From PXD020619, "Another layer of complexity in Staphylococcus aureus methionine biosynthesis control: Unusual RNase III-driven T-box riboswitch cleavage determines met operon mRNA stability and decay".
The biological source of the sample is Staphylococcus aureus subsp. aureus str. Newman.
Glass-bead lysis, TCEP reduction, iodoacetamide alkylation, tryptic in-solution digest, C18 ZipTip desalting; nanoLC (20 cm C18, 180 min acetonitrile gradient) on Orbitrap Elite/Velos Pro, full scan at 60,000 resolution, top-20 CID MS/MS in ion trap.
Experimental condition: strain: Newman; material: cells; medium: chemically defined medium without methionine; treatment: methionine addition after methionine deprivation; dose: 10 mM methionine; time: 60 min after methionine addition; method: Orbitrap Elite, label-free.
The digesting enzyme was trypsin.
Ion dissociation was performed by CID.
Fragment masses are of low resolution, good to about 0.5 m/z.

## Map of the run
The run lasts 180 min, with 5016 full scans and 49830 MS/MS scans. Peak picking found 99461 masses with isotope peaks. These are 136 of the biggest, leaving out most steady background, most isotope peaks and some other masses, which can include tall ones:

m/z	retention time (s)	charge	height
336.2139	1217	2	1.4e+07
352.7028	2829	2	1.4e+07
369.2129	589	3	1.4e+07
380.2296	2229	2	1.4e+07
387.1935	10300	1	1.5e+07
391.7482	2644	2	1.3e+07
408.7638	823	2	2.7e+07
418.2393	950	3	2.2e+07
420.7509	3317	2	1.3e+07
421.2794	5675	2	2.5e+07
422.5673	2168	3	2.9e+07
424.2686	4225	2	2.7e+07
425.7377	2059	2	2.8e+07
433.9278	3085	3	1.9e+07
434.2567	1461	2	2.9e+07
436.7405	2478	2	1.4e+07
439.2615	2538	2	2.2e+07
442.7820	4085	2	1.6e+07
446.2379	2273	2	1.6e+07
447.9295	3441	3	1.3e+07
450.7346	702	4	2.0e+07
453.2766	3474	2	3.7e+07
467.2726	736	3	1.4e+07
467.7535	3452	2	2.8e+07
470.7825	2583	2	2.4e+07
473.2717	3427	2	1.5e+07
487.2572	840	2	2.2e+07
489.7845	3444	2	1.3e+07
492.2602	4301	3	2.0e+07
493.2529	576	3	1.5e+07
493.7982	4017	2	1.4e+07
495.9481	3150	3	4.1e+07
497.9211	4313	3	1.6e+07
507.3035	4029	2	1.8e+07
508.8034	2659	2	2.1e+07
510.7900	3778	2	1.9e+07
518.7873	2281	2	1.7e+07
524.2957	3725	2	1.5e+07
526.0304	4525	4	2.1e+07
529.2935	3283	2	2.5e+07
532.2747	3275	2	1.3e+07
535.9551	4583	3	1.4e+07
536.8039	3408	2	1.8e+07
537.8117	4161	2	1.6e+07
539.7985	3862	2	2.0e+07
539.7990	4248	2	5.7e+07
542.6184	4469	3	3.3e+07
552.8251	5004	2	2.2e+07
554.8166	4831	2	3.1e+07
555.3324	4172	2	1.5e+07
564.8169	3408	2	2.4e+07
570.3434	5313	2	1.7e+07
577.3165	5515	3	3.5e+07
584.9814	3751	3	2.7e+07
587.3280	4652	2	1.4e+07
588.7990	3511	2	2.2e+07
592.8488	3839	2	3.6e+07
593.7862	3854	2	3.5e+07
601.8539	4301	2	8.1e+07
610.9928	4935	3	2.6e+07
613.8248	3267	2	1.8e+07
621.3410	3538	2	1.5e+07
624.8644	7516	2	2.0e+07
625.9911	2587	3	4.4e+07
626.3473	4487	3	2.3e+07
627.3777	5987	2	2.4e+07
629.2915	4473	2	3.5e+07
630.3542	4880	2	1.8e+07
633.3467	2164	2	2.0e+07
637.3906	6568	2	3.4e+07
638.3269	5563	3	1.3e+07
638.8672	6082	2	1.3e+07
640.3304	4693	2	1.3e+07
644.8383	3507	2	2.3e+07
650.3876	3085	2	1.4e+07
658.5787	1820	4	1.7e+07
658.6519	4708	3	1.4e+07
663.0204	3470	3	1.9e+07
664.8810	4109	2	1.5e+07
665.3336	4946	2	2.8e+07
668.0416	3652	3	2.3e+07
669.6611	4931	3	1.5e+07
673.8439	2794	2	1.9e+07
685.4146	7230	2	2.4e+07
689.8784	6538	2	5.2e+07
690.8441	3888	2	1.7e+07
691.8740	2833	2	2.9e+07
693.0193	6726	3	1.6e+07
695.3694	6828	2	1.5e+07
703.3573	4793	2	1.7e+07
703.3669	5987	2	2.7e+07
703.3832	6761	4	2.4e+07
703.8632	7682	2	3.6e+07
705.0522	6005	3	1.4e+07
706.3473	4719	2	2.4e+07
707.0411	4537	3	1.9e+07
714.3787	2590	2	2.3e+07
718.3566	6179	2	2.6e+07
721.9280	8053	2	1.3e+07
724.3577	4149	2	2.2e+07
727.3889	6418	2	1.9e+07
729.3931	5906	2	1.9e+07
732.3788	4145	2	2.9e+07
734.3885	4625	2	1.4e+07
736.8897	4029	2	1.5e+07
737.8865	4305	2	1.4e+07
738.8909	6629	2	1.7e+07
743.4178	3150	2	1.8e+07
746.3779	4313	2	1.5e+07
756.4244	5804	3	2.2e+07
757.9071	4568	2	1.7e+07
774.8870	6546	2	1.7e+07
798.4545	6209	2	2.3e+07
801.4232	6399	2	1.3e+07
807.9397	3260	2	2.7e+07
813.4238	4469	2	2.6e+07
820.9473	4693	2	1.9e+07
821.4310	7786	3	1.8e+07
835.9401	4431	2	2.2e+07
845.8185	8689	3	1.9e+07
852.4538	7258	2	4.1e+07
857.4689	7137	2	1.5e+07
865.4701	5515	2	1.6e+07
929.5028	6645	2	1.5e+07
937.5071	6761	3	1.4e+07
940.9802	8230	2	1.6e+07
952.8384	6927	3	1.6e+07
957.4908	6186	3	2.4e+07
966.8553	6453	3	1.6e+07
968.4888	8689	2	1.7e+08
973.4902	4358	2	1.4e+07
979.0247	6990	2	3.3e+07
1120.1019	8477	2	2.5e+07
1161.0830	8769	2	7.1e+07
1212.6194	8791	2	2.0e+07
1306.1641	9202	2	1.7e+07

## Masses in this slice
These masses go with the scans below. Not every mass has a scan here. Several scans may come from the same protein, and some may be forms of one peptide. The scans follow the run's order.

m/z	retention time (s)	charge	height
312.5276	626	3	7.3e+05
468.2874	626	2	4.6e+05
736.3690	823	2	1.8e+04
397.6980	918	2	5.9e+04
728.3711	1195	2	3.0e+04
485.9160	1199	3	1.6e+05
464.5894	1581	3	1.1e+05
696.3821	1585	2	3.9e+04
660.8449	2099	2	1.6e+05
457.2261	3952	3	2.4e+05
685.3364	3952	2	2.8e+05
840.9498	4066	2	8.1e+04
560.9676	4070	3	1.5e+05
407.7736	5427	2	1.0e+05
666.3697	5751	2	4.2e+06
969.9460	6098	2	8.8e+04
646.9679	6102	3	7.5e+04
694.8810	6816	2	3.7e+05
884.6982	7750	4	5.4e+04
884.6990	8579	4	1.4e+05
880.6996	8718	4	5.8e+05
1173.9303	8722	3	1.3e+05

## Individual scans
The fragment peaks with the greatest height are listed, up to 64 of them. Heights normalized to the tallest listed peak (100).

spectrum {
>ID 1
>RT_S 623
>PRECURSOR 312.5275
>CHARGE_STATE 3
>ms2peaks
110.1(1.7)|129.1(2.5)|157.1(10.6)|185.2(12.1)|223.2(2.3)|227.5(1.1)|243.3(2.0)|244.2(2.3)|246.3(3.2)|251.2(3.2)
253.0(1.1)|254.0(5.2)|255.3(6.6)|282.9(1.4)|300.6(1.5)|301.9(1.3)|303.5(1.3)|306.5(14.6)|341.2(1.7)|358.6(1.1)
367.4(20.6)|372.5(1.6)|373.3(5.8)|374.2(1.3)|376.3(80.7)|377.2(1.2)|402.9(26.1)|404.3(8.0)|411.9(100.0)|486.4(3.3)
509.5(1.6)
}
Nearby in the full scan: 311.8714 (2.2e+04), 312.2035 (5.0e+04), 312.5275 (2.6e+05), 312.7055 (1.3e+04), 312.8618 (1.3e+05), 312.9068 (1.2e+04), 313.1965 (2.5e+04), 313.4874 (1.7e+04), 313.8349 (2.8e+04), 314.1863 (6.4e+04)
Sequences that fit:
#1 LALEHKPK (0.99)
What each peak is: 129.1 [y1-H2O] | 157.1 [a2] | 185.2 [b2] | 244.2 [y2] | 255.3 [y4++] | 306.5 [p-H2O+++] | 367.4 [y6-H2O++] | 376.3 [y6++] | 402.9 [y7-H2O++] | 411.9 [y7++]

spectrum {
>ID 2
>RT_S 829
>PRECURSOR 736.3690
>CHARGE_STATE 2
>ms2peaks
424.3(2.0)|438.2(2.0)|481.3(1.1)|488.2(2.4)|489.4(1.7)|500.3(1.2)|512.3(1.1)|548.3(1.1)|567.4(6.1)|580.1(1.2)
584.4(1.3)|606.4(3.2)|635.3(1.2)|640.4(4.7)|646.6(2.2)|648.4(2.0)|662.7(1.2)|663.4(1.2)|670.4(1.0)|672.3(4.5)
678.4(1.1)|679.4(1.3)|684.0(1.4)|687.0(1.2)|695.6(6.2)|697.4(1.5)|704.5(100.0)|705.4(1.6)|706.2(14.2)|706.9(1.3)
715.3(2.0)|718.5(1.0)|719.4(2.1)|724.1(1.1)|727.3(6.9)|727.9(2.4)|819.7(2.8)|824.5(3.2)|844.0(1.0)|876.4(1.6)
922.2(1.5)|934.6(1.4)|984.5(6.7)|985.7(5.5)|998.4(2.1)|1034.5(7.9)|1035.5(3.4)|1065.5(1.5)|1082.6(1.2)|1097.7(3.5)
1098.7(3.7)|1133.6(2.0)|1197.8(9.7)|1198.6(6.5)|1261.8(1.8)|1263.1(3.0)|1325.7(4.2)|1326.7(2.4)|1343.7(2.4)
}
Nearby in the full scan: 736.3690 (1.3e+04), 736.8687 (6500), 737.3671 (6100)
Sequences that fit:
#1 GGM[Oxidation]ILC[Carbamidomethyl]KEEYKK (0.99)
What each peak is: 488.2 [b5] | 567.4 [y4] | 648.4 [b6] | 824.5 [y6] | 984.5 [y7] | 1034.5 [b9] | 1035.5 [b9 iso1] | 1097.7 [y8] | 1197.8 [b10] | 1198.6 [b10 iso1] | 1325.7 [b11] | 1326.7 [b11 iso1]

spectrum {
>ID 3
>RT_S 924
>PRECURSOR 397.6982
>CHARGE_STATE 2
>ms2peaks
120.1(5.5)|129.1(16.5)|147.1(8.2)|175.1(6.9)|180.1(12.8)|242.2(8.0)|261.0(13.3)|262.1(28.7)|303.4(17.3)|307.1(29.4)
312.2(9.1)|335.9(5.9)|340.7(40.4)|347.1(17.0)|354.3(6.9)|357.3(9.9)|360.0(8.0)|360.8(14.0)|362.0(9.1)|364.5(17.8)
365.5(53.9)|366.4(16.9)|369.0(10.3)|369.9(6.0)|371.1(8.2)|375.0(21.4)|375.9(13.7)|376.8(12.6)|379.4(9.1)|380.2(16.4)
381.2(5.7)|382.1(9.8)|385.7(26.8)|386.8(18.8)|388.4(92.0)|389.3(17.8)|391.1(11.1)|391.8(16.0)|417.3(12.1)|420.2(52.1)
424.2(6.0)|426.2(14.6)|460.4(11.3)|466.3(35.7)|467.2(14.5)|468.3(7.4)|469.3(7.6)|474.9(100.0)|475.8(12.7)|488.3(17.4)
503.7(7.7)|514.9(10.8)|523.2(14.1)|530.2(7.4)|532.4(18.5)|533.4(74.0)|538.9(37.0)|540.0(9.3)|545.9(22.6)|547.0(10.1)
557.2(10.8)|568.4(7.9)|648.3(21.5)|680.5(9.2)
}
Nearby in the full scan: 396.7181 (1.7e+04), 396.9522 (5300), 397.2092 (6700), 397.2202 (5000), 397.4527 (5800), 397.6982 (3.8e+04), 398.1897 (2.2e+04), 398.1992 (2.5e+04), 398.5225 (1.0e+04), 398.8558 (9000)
Against scan 2, the neutral mass is about 677.34 Da lighter. Shared peaks include scan 2's b5 and b6. Moved by the same mass: that scan's y6 to 147.1 (y1 here), y7 to 307.1 (y2 here), y8 to 420.2 (y3 here).
Sequences that fit:
#1 GGM[Oxidation]ILC[Carbamidomethyl]K (0.99)
What each peak is: 129.1 [y1-H2O] | 147.1 [y1] | 262.1 [b3] | 307.1 [y2] | 340.7 [y5++] | 388.4 [p-H2O++] | 420.2 [y3] | 488.3 [b5] | 533.4 [y4] | 648.3 [b6] | 680.5 [y5]

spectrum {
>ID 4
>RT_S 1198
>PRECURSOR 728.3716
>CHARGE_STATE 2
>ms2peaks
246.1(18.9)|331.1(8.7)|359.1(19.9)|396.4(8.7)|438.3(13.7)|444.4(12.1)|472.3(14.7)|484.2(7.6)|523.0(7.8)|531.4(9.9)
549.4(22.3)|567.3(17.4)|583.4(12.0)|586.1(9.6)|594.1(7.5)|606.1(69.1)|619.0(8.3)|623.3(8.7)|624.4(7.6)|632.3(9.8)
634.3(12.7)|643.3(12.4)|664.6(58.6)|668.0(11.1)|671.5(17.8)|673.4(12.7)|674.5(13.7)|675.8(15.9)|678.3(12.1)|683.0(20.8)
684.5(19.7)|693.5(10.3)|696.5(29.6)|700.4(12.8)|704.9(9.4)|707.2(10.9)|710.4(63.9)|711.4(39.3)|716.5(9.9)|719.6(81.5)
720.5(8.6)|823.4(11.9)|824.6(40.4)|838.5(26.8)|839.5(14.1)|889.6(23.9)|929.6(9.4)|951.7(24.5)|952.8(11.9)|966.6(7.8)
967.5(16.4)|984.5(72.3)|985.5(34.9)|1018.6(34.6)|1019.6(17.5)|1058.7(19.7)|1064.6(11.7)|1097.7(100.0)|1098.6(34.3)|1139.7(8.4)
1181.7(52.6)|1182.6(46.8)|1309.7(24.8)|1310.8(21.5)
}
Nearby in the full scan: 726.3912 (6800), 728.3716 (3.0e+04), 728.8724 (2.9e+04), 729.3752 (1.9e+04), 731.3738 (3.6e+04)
Compared with scan 2, the neutral mass is about 15.99 Da lighter. Recurring here: that scan's y4, y6, y7 and y8. Shifted by that mass: scan 2's b5 to 472.3, b6 to 632.3, b9 to 1018.6, b10 to 1181.7, b11 to 1309.7.
Sequences that fit:
#1 GGMILC[Carbamidomethyl]KEEYKK (0.99)
What each peak is: 246.1 [b3] | 359.1 [b4] | 438.3 [y3] | 444.4 [a5] | 472.3 [b5] | 549.4 [y4-H2O or y8++] | 567.3 [y4] | 606.1 [y9++] | 632.3 [b6] | 671.5 [y10++] | 696.5 [y5] | 719.6 [p-H2O++] | 824.6 [y6] | 889.6 [b8] | 966.6 [y7-H2O] | 967.5 [y7-NH3] | 984.5 [y7] | 985.5 [y7 iso1] | 1018.6 [b9] | 1019.6 [b9 iso1] | 1097.7 [y8] | 1098.6 [y8 iso1] | 1181.7 [b10] | 1182.6 [b10 iso1] | 1309.7 [b11] | 1310.8 [b11 iso1]

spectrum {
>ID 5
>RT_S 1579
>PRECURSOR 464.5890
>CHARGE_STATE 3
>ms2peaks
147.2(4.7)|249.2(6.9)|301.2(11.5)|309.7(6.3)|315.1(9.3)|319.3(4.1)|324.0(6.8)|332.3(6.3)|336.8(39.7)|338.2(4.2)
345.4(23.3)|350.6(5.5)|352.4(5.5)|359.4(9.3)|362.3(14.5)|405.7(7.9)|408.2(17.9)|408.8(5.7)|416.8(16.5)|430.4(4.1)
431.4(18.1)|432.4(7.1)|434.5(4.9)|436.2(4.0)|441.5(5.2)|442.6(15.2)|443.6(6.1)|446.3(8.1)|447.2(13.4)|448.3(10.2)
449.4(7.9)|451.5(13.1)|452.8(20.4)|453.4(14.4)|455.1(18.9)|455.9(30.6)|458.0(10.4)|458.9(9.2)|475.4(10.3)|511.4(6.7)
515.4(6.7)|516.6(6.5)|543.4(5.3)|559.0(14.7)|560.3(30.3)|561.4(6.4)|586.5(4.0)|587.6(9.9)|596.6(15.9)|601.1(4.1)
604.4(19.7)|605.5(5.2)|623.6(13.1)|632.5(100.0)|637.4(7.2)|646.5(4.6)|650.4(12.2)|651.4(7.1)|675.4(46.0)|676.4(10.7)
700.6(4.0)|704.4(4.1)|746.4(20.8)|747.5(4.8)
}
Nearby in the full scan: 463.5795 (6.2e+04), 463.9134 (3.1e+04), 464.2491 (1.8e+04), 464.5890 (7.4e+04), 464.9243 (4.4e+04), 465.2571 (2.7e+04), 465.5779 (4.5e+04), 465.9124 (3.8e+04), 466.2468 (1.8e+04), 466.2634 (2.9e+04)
Sequences that fit:
#1 KFKEIADEVNAK (0.99)
What each peak is: 147.2 [y1] | 332.3 [y3] | 338.2 [y6++] | 359.4 [b6++] | 416.8 [b7++] | 430.4 [y8++] | 431.4 [y4] | 432.4 [y4 iso1] | 515.4 [b4-H2O] | 559.0 [y10++] | 560.3 [y5] | 561.4 [y5 iso1] | 623.6 [b11++ or y11-H2O++] | 632.5 [y11++] | 646.5 [b5] | 675.4 [y6] | 676.4 [y6 iso1] | 746.4 [y7] | 747.5 [y7 iso1]

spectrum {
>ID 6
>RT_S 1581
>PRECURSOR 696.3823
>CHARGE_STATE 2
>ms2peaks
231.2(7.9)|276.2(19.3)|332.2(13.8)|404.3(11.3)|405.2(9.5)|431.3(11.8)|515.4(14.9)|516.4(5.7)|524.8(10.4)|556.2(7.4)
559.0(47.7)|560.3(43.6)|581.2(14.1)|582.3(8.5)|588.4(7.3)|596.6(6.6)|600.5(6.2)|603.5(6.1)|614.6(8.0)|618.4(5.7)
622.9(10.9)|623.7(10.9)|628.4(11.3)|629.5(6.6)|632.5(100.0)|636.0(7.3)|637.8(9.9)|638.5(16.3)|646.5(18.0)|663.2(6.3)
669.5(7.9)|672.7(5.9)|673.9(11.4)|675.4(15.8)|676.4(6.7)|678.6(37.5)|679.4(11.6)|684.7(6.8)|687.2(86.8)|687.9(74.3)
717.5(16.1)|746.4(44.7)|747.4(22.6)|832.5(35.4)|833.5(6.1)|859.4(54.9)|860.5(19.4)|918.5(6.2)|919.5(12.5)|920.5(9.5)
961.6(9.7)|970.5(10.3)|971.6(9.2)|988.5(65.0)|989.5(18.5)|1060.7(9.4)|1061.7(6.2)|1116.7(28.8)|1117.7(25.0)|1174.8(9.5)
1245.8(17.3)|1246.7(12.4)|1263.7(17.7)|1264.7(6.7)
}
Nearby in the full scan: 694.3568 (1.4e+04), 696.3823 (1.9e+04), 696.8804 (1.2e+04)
Same neutral mass as scan 5, in a different charge state and at about the same time. Recurring here: scan 5's b5, y3, y4, y5, y6, y7, y10++ and y11++.
Sequences that fit:
#1 KFKEIADEVNAK (0.99)
What each peak is: 276.2 [b2] | 332.2 [y3] | 404.3 [b3] | 431.3 [y4] | 515.4 [b4-H2O] | 559.0 [y10++] | 560.3 [y5] | 618.4 [a5] | 628.4 [b5-H2O] | 632.5 [y11++] | 646.5 [b5] | 675.4 [y6] | 676.4 [y6 iso1] | 687.2 [p-H2O++] | 717.5 [b6] | 746.4 [y7] | 747.4 [y7 iso1] | 832.5 [b7] | 833.5 [b7 iso1] | 859.4 [y8] | 860.5 [y8 iso1] | 961.6 [b8] | 970.5 [y9-H2O] | 988.5 [y9] | 989.5 [y9 iso1] | 1060.7 [b9] | 1061.7 [b9 iso1] | 1116.7 [y10] | 1117.7 [y10 iso1] | 1263.7 [y11] | 1264.7 [y11 iso1]

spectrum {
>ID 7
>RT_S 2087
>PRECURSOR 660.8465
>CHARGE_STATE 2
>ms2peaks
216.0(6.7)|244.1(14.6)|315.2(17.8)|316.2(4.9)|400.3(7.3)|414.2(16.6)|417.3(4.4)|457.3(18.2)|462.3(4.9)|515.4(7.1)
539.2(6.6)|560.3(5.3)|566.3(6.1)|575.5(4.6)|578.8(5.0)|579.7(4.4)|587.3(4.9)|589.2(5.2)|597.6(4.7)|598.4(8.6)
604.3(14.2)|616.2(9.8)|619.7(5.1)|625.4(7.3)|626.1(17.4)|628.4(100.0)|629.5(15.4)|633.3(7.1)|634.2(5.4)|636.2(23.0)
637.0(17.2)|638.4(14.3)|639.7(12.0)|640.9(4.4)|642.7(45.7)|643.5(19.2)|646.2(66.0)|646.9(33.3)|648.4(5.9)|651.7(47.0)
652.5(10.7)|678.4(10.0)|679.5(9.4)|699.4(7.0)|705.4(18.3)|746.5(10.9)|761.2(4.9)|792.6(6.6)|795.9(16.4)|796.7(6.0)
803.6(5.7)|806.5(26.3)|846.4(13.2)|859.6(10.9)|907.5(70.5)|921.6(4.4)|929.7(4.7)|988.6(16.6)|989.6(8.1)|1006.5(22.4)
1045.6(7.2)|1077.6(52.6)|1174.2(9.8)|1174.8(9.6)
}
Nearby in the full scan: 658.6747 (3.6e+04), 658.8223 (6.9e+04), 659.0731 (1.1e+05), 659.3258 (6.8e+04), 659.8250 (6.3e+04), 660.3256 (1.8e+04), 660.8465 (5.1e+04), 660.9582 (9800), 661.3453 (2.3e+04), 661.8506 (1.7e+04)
Relative to scan 5, the neutral mass is about 71.07 Da lighter. The peaks in common include scan 5's y5 and y7. Shifted by that mass: that scan's b5 to 575.5 (b4 here).
Sequences that fit:
#1 FK[Carbamidomethyl]EIADEVNAK (0.50)
#2 [Carbamidomethyl]-FKEIADEVNAK (0.20)
#3 something unlisted (0.30)
Localization is not certain.
What each peak is, taking the likeliest candidate: 315.2 [b2-H2O or y3-NH3] | 414.2 [y4-NH3] | 462.3 [b3] | 560.3 [y5] | 575.5 [b4] | 587.3 [y10++] | 628.4 [b5-H2O] | 629.5 [b5-H2O iso1] | 646.2 [b5] | 651.7 [p-H2O++] | 746.5 [y7] | 761.2 [b6] | 859.6 [y8] | 988.6 [y9] | 989.6 [y9 iso1] | 1174.8 [b10]

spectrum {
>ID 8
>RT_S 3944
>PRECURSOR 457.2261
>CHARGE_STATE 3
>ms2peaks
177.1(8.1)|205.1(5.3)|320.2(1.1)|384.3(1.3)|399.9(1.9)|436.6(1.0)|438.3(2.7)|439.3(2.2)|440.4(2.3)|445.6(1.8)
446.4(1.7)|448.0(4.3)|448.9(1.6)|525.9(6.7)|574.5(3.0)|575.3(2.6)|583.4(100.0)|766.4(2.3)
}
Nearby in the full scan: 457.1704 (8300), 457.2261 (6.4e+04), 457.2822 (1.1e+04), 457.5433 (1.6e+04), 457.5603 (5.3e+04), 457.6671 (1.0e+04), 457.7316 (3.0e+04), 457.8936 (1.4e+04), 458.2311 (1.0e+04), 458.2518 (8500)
Sequences that fit:
#1 GFDEKAFEEVAK (0.90)
What each peak is: 177.1 [a2] | 205.1 [b2] | 320.2 [b3] | 525.9 [y9++] | 574.5 [y10-H2O++] | 583.4 [y10++]

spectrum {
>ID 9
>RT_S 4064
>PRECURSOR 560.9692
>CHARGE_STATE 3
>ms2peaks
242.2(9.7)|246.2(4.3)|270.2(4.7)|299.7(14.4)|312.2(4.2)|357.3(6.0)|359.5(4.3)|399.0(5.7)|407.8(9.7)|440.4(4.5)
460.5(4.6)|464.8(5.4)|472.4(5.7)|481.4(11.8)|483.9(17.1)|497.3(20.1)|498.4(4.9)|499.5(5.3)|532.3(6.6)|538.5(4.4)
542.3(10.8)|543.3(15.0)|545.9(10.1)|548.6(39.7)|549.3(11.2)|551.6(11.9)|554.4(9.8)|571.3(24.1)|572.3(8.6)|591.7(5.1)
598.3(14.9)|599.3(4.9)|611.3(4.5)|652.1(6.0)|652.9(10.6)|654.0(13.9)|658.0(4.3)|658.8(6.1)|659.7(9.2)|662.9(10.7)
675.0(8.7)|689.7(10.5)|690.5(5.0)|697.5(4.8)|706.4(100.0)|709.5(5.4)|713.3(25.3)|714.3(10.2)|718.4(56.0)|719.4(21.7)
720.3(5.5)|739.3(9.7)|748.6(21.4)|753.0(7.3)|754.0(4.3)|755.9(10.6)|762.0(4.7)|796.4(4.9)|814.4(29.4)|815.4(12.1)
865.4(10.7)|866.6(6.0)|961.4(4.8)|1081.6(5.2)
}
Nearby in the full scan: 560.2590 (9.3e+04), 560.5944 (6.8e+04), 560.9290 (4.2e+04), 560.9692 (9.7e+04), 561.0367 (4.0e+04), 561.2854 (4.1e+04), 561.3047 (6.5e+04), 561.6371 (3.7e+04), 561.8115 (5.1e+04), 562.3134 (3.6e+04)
Sequences that fit:
#1 [Carbamidomethyl]-IVSGGTDNHLVAVDVK (0.85)
#2 something unlisted (0.15)
What each peak is: 242.2 [a2] | 246.2 [y2] | 270.2 [b2] | 357.3 [b3] | 460.5 [y4] | 554.4 [b6-H2O] | 611.3 [b12++] | 654.0 [y13-H2O++] | 662.9 [y13++] | 706.4 [y14++] | 718.4 [b14++] | 755.9 [y15++]

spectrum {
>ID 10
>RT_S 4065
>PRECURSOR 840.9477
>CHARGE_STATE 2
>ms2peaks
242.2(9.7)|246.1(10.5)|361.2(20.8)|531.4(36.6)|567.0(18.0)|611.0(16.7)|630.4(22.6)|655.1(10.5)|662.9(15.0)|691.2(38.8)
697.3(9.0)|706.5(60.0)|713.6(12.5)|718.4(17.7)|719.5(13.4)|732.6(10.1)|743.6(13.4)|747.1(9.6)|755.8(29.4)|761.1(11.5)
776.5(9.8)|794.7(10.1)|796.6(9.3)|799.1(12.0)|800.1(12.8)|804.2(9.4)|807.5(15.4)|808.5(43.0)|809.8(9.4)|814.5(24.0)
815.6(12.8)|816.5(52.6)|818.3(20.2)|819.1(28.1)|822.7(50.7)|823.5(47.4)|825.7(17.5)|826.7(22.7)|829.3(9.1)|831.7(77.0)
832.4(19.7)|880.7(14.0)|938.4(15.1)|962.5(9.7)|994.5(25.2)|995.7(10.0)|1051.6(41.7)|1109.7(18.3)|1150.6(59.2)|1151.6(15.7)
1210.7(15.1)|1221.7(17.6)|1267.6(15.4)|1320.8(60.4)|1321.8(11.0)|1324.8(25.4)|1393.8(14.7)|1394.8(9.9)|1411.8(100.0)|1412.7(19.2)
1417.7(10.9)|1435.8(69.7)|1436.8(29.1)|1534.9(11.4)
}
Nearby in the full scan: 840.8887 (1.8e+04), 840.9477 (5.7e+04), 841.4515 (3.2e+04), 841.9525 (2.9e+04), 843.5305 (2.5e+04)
Same neutral mass as scan 9, at another charge and at about the same time. Recurring here: scan 9's b14++, y2, y13++ and y14++.
Sequences that fit:
#1 [Carbamidomethyl]-IVSGGTDNHLVAVDVK (0.85)
#2 something unlisted (0.15)
What each peak is: 242.2 [a2] | 246.1 [y2] | 361.2 [y3] | 531.4 [y5] | 630.4 [y6] | 662.9 [y13++] | 706.5 [y14++] | 718.4 [b14++] | 743.6 [y7] | 747.1 [y15-H2O++] | 831.7 [p-H2O++] | 880.7 [y8] | 938.4 [b9] | 994.5 [y9] | 995.7 [y9 iso1] | 1051.6 [b10] | 1109.7 [y10] | 1150.6 [b11] | 1151.6 [b11 iso1] | 1210.7 [y11] | 1221.7 [b12] | 1267.6 [y12] | 1320.8 [b13] | 1321.8 [b13 iso1] | 1324.8 [y13] | 1411.8 [y14] | 1412.7 [y14 iso1] | 1417.7 [b14-H2O] | 1435.8 [b14] | 1436.8 [b14 iso1] | 1534.9 [b15]

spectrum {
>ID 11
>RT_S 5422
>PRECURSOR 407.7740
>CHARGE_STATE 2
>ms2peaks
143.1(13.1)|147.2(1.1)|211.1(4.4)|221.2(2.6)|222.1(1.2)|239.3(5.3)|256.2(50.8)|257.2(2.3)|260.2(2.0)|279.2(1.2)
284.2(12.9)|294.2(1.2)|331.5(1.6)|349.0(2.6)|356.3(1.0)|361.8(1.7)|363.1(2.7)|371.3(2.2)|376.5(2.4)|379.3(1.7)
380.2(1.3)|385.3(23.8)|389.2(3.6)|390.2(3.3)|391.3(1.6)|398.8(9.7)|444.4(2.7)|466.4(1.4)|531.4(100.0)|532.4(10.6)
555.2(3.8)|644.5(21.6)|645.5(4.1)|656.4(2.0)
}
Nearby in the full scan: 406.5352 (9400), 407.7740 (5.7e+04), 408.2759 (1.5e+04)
Sequences that fit:
#1 [Carbamidomethyl]-IISLALK (0.85)
#2 something unlisted (0.15)
What each peak is: 143.1 [a1] | 147.2 [y1] | 256.2 [a2] | 260.2 [y2] | 284.2 [b2] | 371.3 [b3] | 398.8 [p-H2O++] | 444.4 [y4] | 531.4 [y5] | 532.4 [y5 iso1] | 555.2 [b5] | 644.5 [y6] | 645.5 [y6 iso1]

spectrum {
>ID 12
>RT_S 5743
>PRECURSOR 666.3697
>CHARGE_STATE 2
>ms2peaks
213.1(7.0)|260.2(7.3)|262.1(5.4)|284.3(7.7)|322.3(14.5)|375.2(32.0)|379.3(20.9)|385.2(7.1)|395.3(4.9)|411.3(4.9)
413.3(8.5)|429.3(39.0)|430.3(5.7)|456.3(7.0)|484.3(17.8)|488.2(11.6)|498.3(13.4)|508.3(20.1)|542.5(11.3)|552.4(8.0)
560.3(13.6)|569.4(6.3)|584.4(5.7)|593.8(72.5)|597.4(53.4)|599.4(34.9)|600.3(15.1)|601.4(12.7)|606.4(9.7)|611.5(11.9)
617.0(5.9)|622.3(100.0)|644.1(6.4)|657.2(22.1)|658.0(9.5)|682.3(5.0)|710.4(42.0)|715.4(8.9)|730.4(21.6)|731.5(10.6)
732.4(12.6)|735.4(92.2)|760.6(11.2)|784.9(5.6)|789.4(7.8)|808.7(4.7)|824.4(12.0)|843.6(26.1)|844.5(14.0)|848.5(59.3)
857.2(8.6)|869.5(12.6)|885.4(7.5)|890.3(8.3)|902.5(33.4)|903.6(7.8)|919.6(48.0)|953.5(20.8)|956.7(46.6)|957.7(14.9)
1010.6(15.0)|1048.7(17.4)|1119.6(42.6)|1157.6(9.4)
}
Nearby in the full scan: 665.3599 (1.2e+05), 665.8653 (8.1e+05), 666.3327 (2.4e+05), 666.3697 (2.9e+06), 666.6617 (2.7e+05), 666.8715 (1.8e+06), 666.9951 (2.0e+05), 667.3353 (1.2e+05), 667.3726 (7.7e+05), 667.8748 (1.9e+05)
Sequences that fit:
#1 VLAEALINEGFR (0.99)
What each peak is: 213.1 [b2] | 284.3 [b3] | 322.3 [y2] | 379.3 [y3] | 385.2 [a4] | 395.3 [b4-H2O] | 413.3 [b4] | 456.3 [a5] | 484.3 [b5] | 508.3 [y4] | 560.3 [y10++] | 569.4 [a6] | 597.4 [b6] | 617.0 [y11++] | 622.3 [y5] | 657.2 [p-H2O++] | 710.4 [b7] | 735.4 [y6] | 824.4 [b8] | 848.5 [y7] | 902.5 [y8-NH3] | 903.6 [y8-NH3 iso1] | 919.6 [y8] | 953.5 [b9] | 1010.6 [b10] | 1048.7 [y9] | 1119.6 [y10] | 1157.6 [b11]

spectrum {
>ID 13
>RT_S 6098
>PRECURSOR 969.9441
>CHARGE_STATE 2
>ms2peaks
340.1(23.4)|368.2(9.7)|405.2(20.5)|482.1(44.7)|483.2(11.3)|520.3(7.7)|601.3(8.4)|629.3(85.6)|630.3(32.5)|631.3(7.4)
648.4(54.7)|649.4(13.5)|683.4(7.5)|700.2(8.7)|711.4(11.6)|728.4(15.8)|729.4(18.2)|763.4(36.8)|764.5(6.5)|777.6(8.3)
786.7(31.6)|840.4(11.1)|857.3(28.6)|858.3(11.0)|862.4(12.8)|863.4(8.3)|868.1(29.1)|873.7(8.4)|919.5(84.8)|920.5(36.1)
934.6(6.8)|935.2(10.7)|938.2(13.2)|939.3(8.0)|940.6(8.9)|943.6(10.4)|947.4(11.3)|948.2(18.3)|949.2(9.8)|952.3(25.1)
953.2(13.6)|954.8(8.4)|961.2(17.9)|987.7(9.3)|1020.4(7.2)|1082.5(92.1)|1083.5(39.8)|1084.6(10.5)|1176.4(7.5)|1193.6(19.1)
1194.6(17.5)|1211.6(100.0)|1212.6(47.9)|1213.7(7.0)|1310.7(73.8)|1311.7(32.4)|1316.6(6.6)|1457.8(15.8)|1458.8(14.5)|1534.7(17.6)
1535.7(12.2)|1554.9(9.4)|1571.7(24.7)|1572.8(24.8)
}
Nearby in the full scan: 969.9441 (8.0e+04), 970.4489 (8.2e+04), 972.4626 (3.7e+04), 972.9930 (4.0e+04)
Sequences that fit:
#1 [Carbamidomethyl]-FYNFVEYGVDKDTER (0.90)
What each peak is: 340.1 [a2] | 368.2 [b2] | 405.2 [y3] | 482.1 [b3] | 483.2 [b3 iso1] | 520.3 [y4] | 601.3 [a4] | 629.3 [b4] | 630.3 [b4 iso1] | 648.4 [y5] | 649.4 [y5 iso1] | 711.4 [b5-NH3] | 728.4 [b5] | 729.4 [y12++] | 763.4 [y6] | 764.5 [y6 iso1] | 786.7 [y13++] | 840.4 [b6-NH3] | 857.3 [b6] | 858.3 [b6 iso1] | 862.4 [y7] | 863.4 [y7 iso1] | 868.1 [y14++] | 919.5 [y8] | 920.5 [y8 iso1] | 961.2 [p-H2O++] | 1020.4 [b7] | 1082.5 [y9] | 1083.5 [y9 iso1] | 1176.4 [b9] | 1193.6 [y10-H2O] | 1194.6 [y10-H2O iso1] | 1211.6 [y10] | 1212.6 [y10 iso1] | 1310.7 [y11] | 1311.7 [y11 iso1] | 1457.8 [y12] | 1458.8 [y12 iso1] | 1534.7 [b12] | 1535.7 [b12 iso1] | 1571.7 [y13] | 1572.8 [y13 iso1]

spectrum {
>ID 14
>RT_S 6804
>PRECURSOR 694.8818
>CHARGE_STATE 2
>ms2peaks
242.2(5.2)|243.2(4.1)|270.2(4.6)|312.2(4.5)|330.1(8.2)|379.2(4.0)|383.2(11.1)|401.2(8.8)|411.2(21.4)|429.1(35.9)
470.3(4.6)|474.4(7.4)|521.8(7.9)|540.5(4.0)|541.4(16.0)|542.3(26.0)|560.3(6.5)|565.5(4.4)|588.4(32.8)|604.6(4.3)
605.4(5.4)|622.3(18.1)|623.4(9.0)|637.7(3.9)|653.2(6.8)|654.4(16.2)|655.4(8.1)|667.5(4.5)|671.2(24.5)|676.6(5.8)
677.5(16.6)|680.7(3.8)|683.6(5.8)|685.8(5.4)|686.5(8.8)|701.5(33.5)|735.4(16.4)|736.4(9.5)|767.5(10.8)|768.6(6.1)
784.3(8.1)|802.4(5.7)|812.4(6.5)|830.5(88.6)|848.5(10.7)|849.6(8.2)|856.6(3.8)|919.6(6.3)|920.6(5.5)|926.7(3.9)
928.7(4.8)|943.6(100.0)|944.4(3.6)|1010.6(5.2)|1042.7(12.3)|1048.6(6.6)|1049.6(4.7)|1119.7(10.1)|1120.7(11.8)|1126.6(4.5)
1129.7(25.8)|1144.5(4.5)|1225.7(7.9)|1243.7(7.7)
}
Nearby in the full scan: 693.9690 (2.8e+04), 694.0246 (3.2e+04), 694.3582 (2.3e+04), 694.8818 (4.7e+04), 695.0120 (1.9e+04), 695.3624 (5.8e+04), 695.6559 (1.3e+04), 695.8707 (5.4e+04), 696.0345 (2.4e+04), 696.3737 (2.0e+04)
Against scan 12, this peptide measures about 57.02 Da heavier. The peaks in common include that scan's y3, y5, y6, y7, y8, y9, y10 and y10++. Shifted by that mass: that scan's b2 to 270.2, b4 to 470.3, b5 to 541.4, b6 to 654.4, b7 to 767.5.
Sequences that fit:
#1 [Carbamidomethyl]-VLAEALINEGFR (0.75)
#2 something unlisted (0.25)
What each peak is: 242.2 [a2] | 270.2 [b2] | 379.2 [y3] | 470.3 [b4] | 541.4 [b5] | 560.3 [y10++] | 605.4 [y5-NH3] | 622.3 [y5] | 623.4 [y5 iso1] | 654.4 [b6] | 655.4 [b6 iso1] | 735.4 [y6] | 736.4 [y6 iso1] | 767.5 [b7] | 768.6 [b7 iso1] | 830.5 [y7-H2O] | 848.5 [y7] | 919.6 [y8] | 1010.6 [b9] | 1048.6 [y9] | 1119.7 [y10]

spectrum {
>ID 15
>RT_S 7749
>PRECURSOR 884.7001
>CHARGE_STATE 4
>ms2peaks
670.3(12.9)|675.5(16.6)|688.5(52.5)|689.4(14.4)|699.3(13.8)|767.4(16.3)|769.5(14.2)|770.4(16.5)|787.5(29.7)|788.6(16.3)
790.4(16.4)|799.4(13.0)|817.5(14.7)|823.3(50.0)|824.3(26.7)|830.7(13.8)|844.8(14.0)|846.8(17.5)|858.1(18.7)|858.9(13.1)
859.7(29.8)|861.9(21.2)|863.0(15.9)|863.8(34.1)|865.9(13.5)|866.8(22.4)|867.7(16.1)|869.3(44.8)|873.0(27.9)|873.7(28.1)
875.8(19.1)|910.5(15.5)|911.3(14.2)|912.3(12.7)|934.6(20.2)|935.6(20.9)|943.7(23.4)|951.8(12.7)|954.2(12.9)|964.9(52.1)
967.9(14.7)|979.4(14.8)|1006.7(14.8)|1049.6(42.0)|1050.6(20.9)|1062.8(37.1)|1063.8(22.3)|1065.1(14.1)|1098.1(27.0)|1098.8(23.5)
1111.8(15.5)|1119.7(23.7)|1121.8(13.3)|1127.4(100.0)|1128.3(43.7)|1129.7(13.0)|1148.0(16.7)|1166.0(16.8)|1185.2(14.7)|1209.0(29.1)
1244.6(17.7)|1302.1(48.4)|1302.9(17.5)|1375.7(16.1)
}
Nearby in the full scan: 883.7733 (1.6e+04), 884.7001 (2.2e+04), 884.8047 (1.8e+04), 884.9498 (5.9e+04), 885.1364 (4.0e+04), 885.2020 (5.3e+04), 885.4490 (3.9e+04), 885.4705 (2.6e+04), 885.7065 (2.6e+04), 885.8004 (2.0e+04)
Sequences that fit:
#1 LMVDM[Oxidation]AHIAGLVAAGLHPNPVEYADFVTTTTHK (0.55)
#2 LM[Oxidation]VDMAHIAGLVAAGLHPNPVEYADFVTTTTHK (0.45)
Localization is not certain.
What each peak is, taking the likeliest candidate: 688.5 [y6] | 689.4 [y6 iso1] | 769.5 [y7-H2O] | 787.5 [y7] | 788.6 [y7 iso1] | 790.4 [y22+++ or b16++] | 934.6 [y8] | 964.9 [b19++] | 1049.6 [y9] | 1050.6 [y9 iso1] | 1062.8 [b21++] | 1127.4 [b22++] | 1302.1 [b25++]

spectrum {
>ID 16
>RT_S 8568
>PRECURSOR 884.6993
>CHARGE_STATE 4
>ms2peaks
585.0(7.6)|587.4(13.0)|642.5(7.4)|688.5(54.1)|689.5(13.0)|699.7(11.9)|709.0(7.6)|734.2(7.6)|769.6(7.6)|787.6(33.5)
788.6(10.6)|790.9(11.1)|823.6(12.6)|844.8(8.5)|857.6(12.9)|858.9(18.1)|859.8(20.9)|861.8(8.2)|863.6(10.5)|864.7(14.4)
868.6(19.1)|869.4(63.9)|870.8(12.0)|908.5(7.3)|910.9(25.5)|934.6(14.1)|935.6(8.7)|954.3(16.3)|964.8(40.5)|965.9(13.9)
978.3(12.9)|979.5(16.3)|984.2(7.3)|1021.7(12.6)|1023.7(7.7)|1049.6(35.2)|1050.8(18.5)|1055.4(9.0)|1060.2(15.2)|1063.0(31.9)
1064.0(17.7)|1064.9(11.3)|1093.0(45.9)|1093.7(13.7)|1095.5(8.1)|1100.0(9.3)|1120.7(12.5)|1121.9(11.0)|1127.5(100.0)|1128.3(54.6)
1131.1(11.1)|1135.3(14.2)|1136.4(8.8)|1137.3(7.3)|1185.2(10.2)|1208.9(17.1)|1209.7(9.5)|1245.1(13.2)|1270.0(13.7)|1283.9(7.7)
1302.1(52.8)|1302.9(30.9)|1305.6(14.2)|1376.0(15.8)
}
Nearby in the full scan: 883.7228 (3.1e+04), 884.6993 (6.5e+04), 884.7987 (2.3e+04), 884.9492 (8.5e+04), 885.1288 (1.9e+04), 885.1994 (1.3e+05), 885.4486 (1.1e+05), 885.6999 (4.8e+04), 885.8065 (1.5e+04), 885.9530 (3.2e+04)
Sequences that fit:
#1 LMVDM[Oxidation]AHIAGLVAAGLHPNPVEYADFVTTTTHK (0.55)
#2 LM[Oxidation]VDMAHIAGLVAAGLHPNPVEYADFVTTTTHK (0.45)
Localization is not certain.
What each peak is, taking the likeliest candidate: 585.0 [b11++] | 587.4 [y5] | 642.5 [y11++] | 688.5 [y6] | 689.5 [y6 iso1] | 709.0 [b21+++] | 734.2 [b15++] | 769.6 [y7-H2O] | 787.6 [y7] | 788.6 [y7 iso1] | 790.9 [b16++] | 870.8 [y25+++] | 908.5 [y26+++] | 910.9 [y16++] | 934.6 [y8] | 935.6 [y8 iso1] | 964.8 [b19++] | 984.2 [b28+++] | 1049.6 [y9] | 1050.8 [y9 iso1] | 1063.0 [b21++] | 1100.0 [y20++] | 1120.7 [y10] | 1121.9 [y10 iso1] | 1127.5 [b22++] | 1135.3 [y21++] | 1208.9 [b23++] | 1270.0 [y24++] | 1283.9 [y11] | 1302.1 [b25++] | 1305.6 [y25++]

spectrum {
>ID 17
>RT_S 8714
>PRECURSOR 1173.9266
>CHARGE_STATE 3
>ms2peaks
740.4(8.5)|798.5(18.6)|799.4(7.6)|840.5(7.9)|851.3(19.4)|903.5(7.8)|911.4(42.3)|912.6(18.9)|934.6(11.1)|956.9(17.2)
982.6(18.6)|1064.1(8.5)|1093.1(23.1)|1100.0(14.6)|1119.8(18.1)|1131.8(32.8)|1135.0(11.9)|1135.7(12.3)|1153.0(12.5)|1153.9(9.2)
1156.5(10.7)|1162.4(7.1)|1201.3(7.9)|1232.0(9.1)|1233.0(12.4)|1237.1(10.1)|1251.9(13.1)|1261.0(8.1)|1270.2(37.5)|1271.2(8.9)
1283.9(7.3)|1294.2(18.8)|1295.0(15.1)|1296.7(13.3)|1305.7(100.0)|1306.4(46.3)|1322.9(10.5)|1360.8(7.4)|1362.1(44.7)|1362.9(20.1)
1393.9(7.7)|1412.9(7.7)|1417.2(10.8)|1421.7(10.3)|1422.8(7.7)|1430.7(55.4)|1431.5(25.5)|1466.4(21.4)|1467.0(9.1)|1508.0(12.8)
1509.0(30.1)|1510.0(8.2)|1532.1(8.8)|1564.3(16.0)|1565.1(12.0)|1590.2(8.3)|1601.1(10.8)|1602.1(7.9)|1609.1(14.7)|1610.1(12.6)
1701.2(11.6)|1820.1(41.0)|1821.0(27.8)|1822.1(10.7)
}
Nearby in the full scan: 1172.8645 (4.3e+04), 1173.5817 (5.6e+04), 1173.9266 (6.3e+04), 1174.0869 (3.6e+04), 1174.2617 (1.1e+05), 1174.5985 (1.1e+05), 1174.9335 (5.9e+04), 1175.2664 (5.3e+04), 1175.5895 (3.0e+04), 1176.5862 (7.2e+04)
Sequences that fit:
#1 LMVDMAHIAGLVAAGLHPNPVEYADFVTTTTHK (0.90)
What each peak is: 798.5 [b7] | 799.4 [b7 iso1] | 851.3 [b17++] | 911.4 [b8] | 934.6 [y8] | 956.9 [b19++] | 982.6 [b9] | 1064.1 [y19++] | 1100.0 [y20++] | 1251.9 [b12] | 1261.0 [y24-H2O++] | 1283.9 [y11] | 1322.9 [b13] | 1362.1 [y26++] | 1393.9 [b14] | 1412.9 [y12] | 1417.2 [b27++] | 1509.0 [b29-H2O++] | 1609.1 [y14] | 1610.1 [y14 iso1] | 1701.2 [b17] | 1820.1 [y16] | 1821.0 [y16 iso1]

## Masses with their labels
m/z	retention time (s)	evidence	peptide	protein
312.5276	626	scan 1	LALEHKPK	glyA
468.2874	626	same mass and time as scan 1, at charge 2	LALEHKPK	glyA
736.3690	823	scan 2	GGM[Oxidation]ILC[Carbamidomethyl]KEEYKK	glyA
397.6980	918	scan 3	GGM[Oxidation]ILC[Carbamidomethyl]K	glyA
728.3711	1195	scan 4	GGMILC[Carbamidomethyl]KEEYKK	glyA
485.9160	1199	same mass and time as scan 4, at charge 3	GGMILC[Carbamidomethyl]KEEYKK	glyA
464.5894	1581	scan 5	KFKEIADEVNAK	glyA
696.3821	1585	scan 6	KFKEIADEVNAK	glyA
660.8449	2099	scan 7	FK[Carbamidomethyl]EIADEVNAK (uncertain)	glyA, if the peptide is right
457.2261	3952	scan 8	GFDEKAFEEVAK	glyA
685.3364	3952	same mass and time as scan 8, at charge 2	GFDEKAFEEVAK	glyA
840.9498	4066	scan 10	[Carbamidomethyl]-IVSGGTDNHLVAVDVK	glyA
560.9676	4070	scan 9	[Carbamidomethyl]-IVSGGTDNHLVAVDVK	glyA
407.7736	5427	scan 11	[Carbamidomethyl]-IISLALK	glyA (or a close relative)
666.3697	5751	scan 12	VLAEALINEGFR	glyA
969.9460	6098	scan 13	[Carbamidomethyl]-FYNFVEYGVDKDTER	glyA
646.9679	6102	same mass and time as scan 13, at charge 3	[Carbamidomethyl]-FYNFVEYGVDKDTER	glyA
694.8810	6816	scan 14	[Carbamidomethyl]-VLAEALINEGFR (uncertain)	glyA, if the peptide is right
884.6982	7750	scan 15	LMVDM[Oxidation]AHIAGLVAAGLHPNPVEYADFVTTTTHK (site uncertain)	glyA
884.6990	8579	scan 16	LMVDM[Oxidation]AHIAGLVAAGLHPNPVEYADFVTTTTHK (site uncertain)	glyA
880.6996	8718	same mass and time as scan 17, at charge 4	LMVDMAHIAGLVAAGLHPNPVEYADFVTTTTHK	glyA
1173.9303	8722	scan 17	LMVDMAHIAGLVAAGLHPNPVEYADFVTTTTHK	glyA

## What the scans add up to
- Scans 1, 2, 3, 4, 5, 6, 8, 9, 10, 11, 12, 13, 15, 16 and 17: 10 peptides of Serine hydroxymethyltransferase (glyA, A6QIV7). These scans cover residues 135-149, 158-165, 182-226, 233-244, 291-318 and 368-386 of its 412 residues. 1 of the peptides could also come from a close relative. Scans 7 and 14 may belong here too.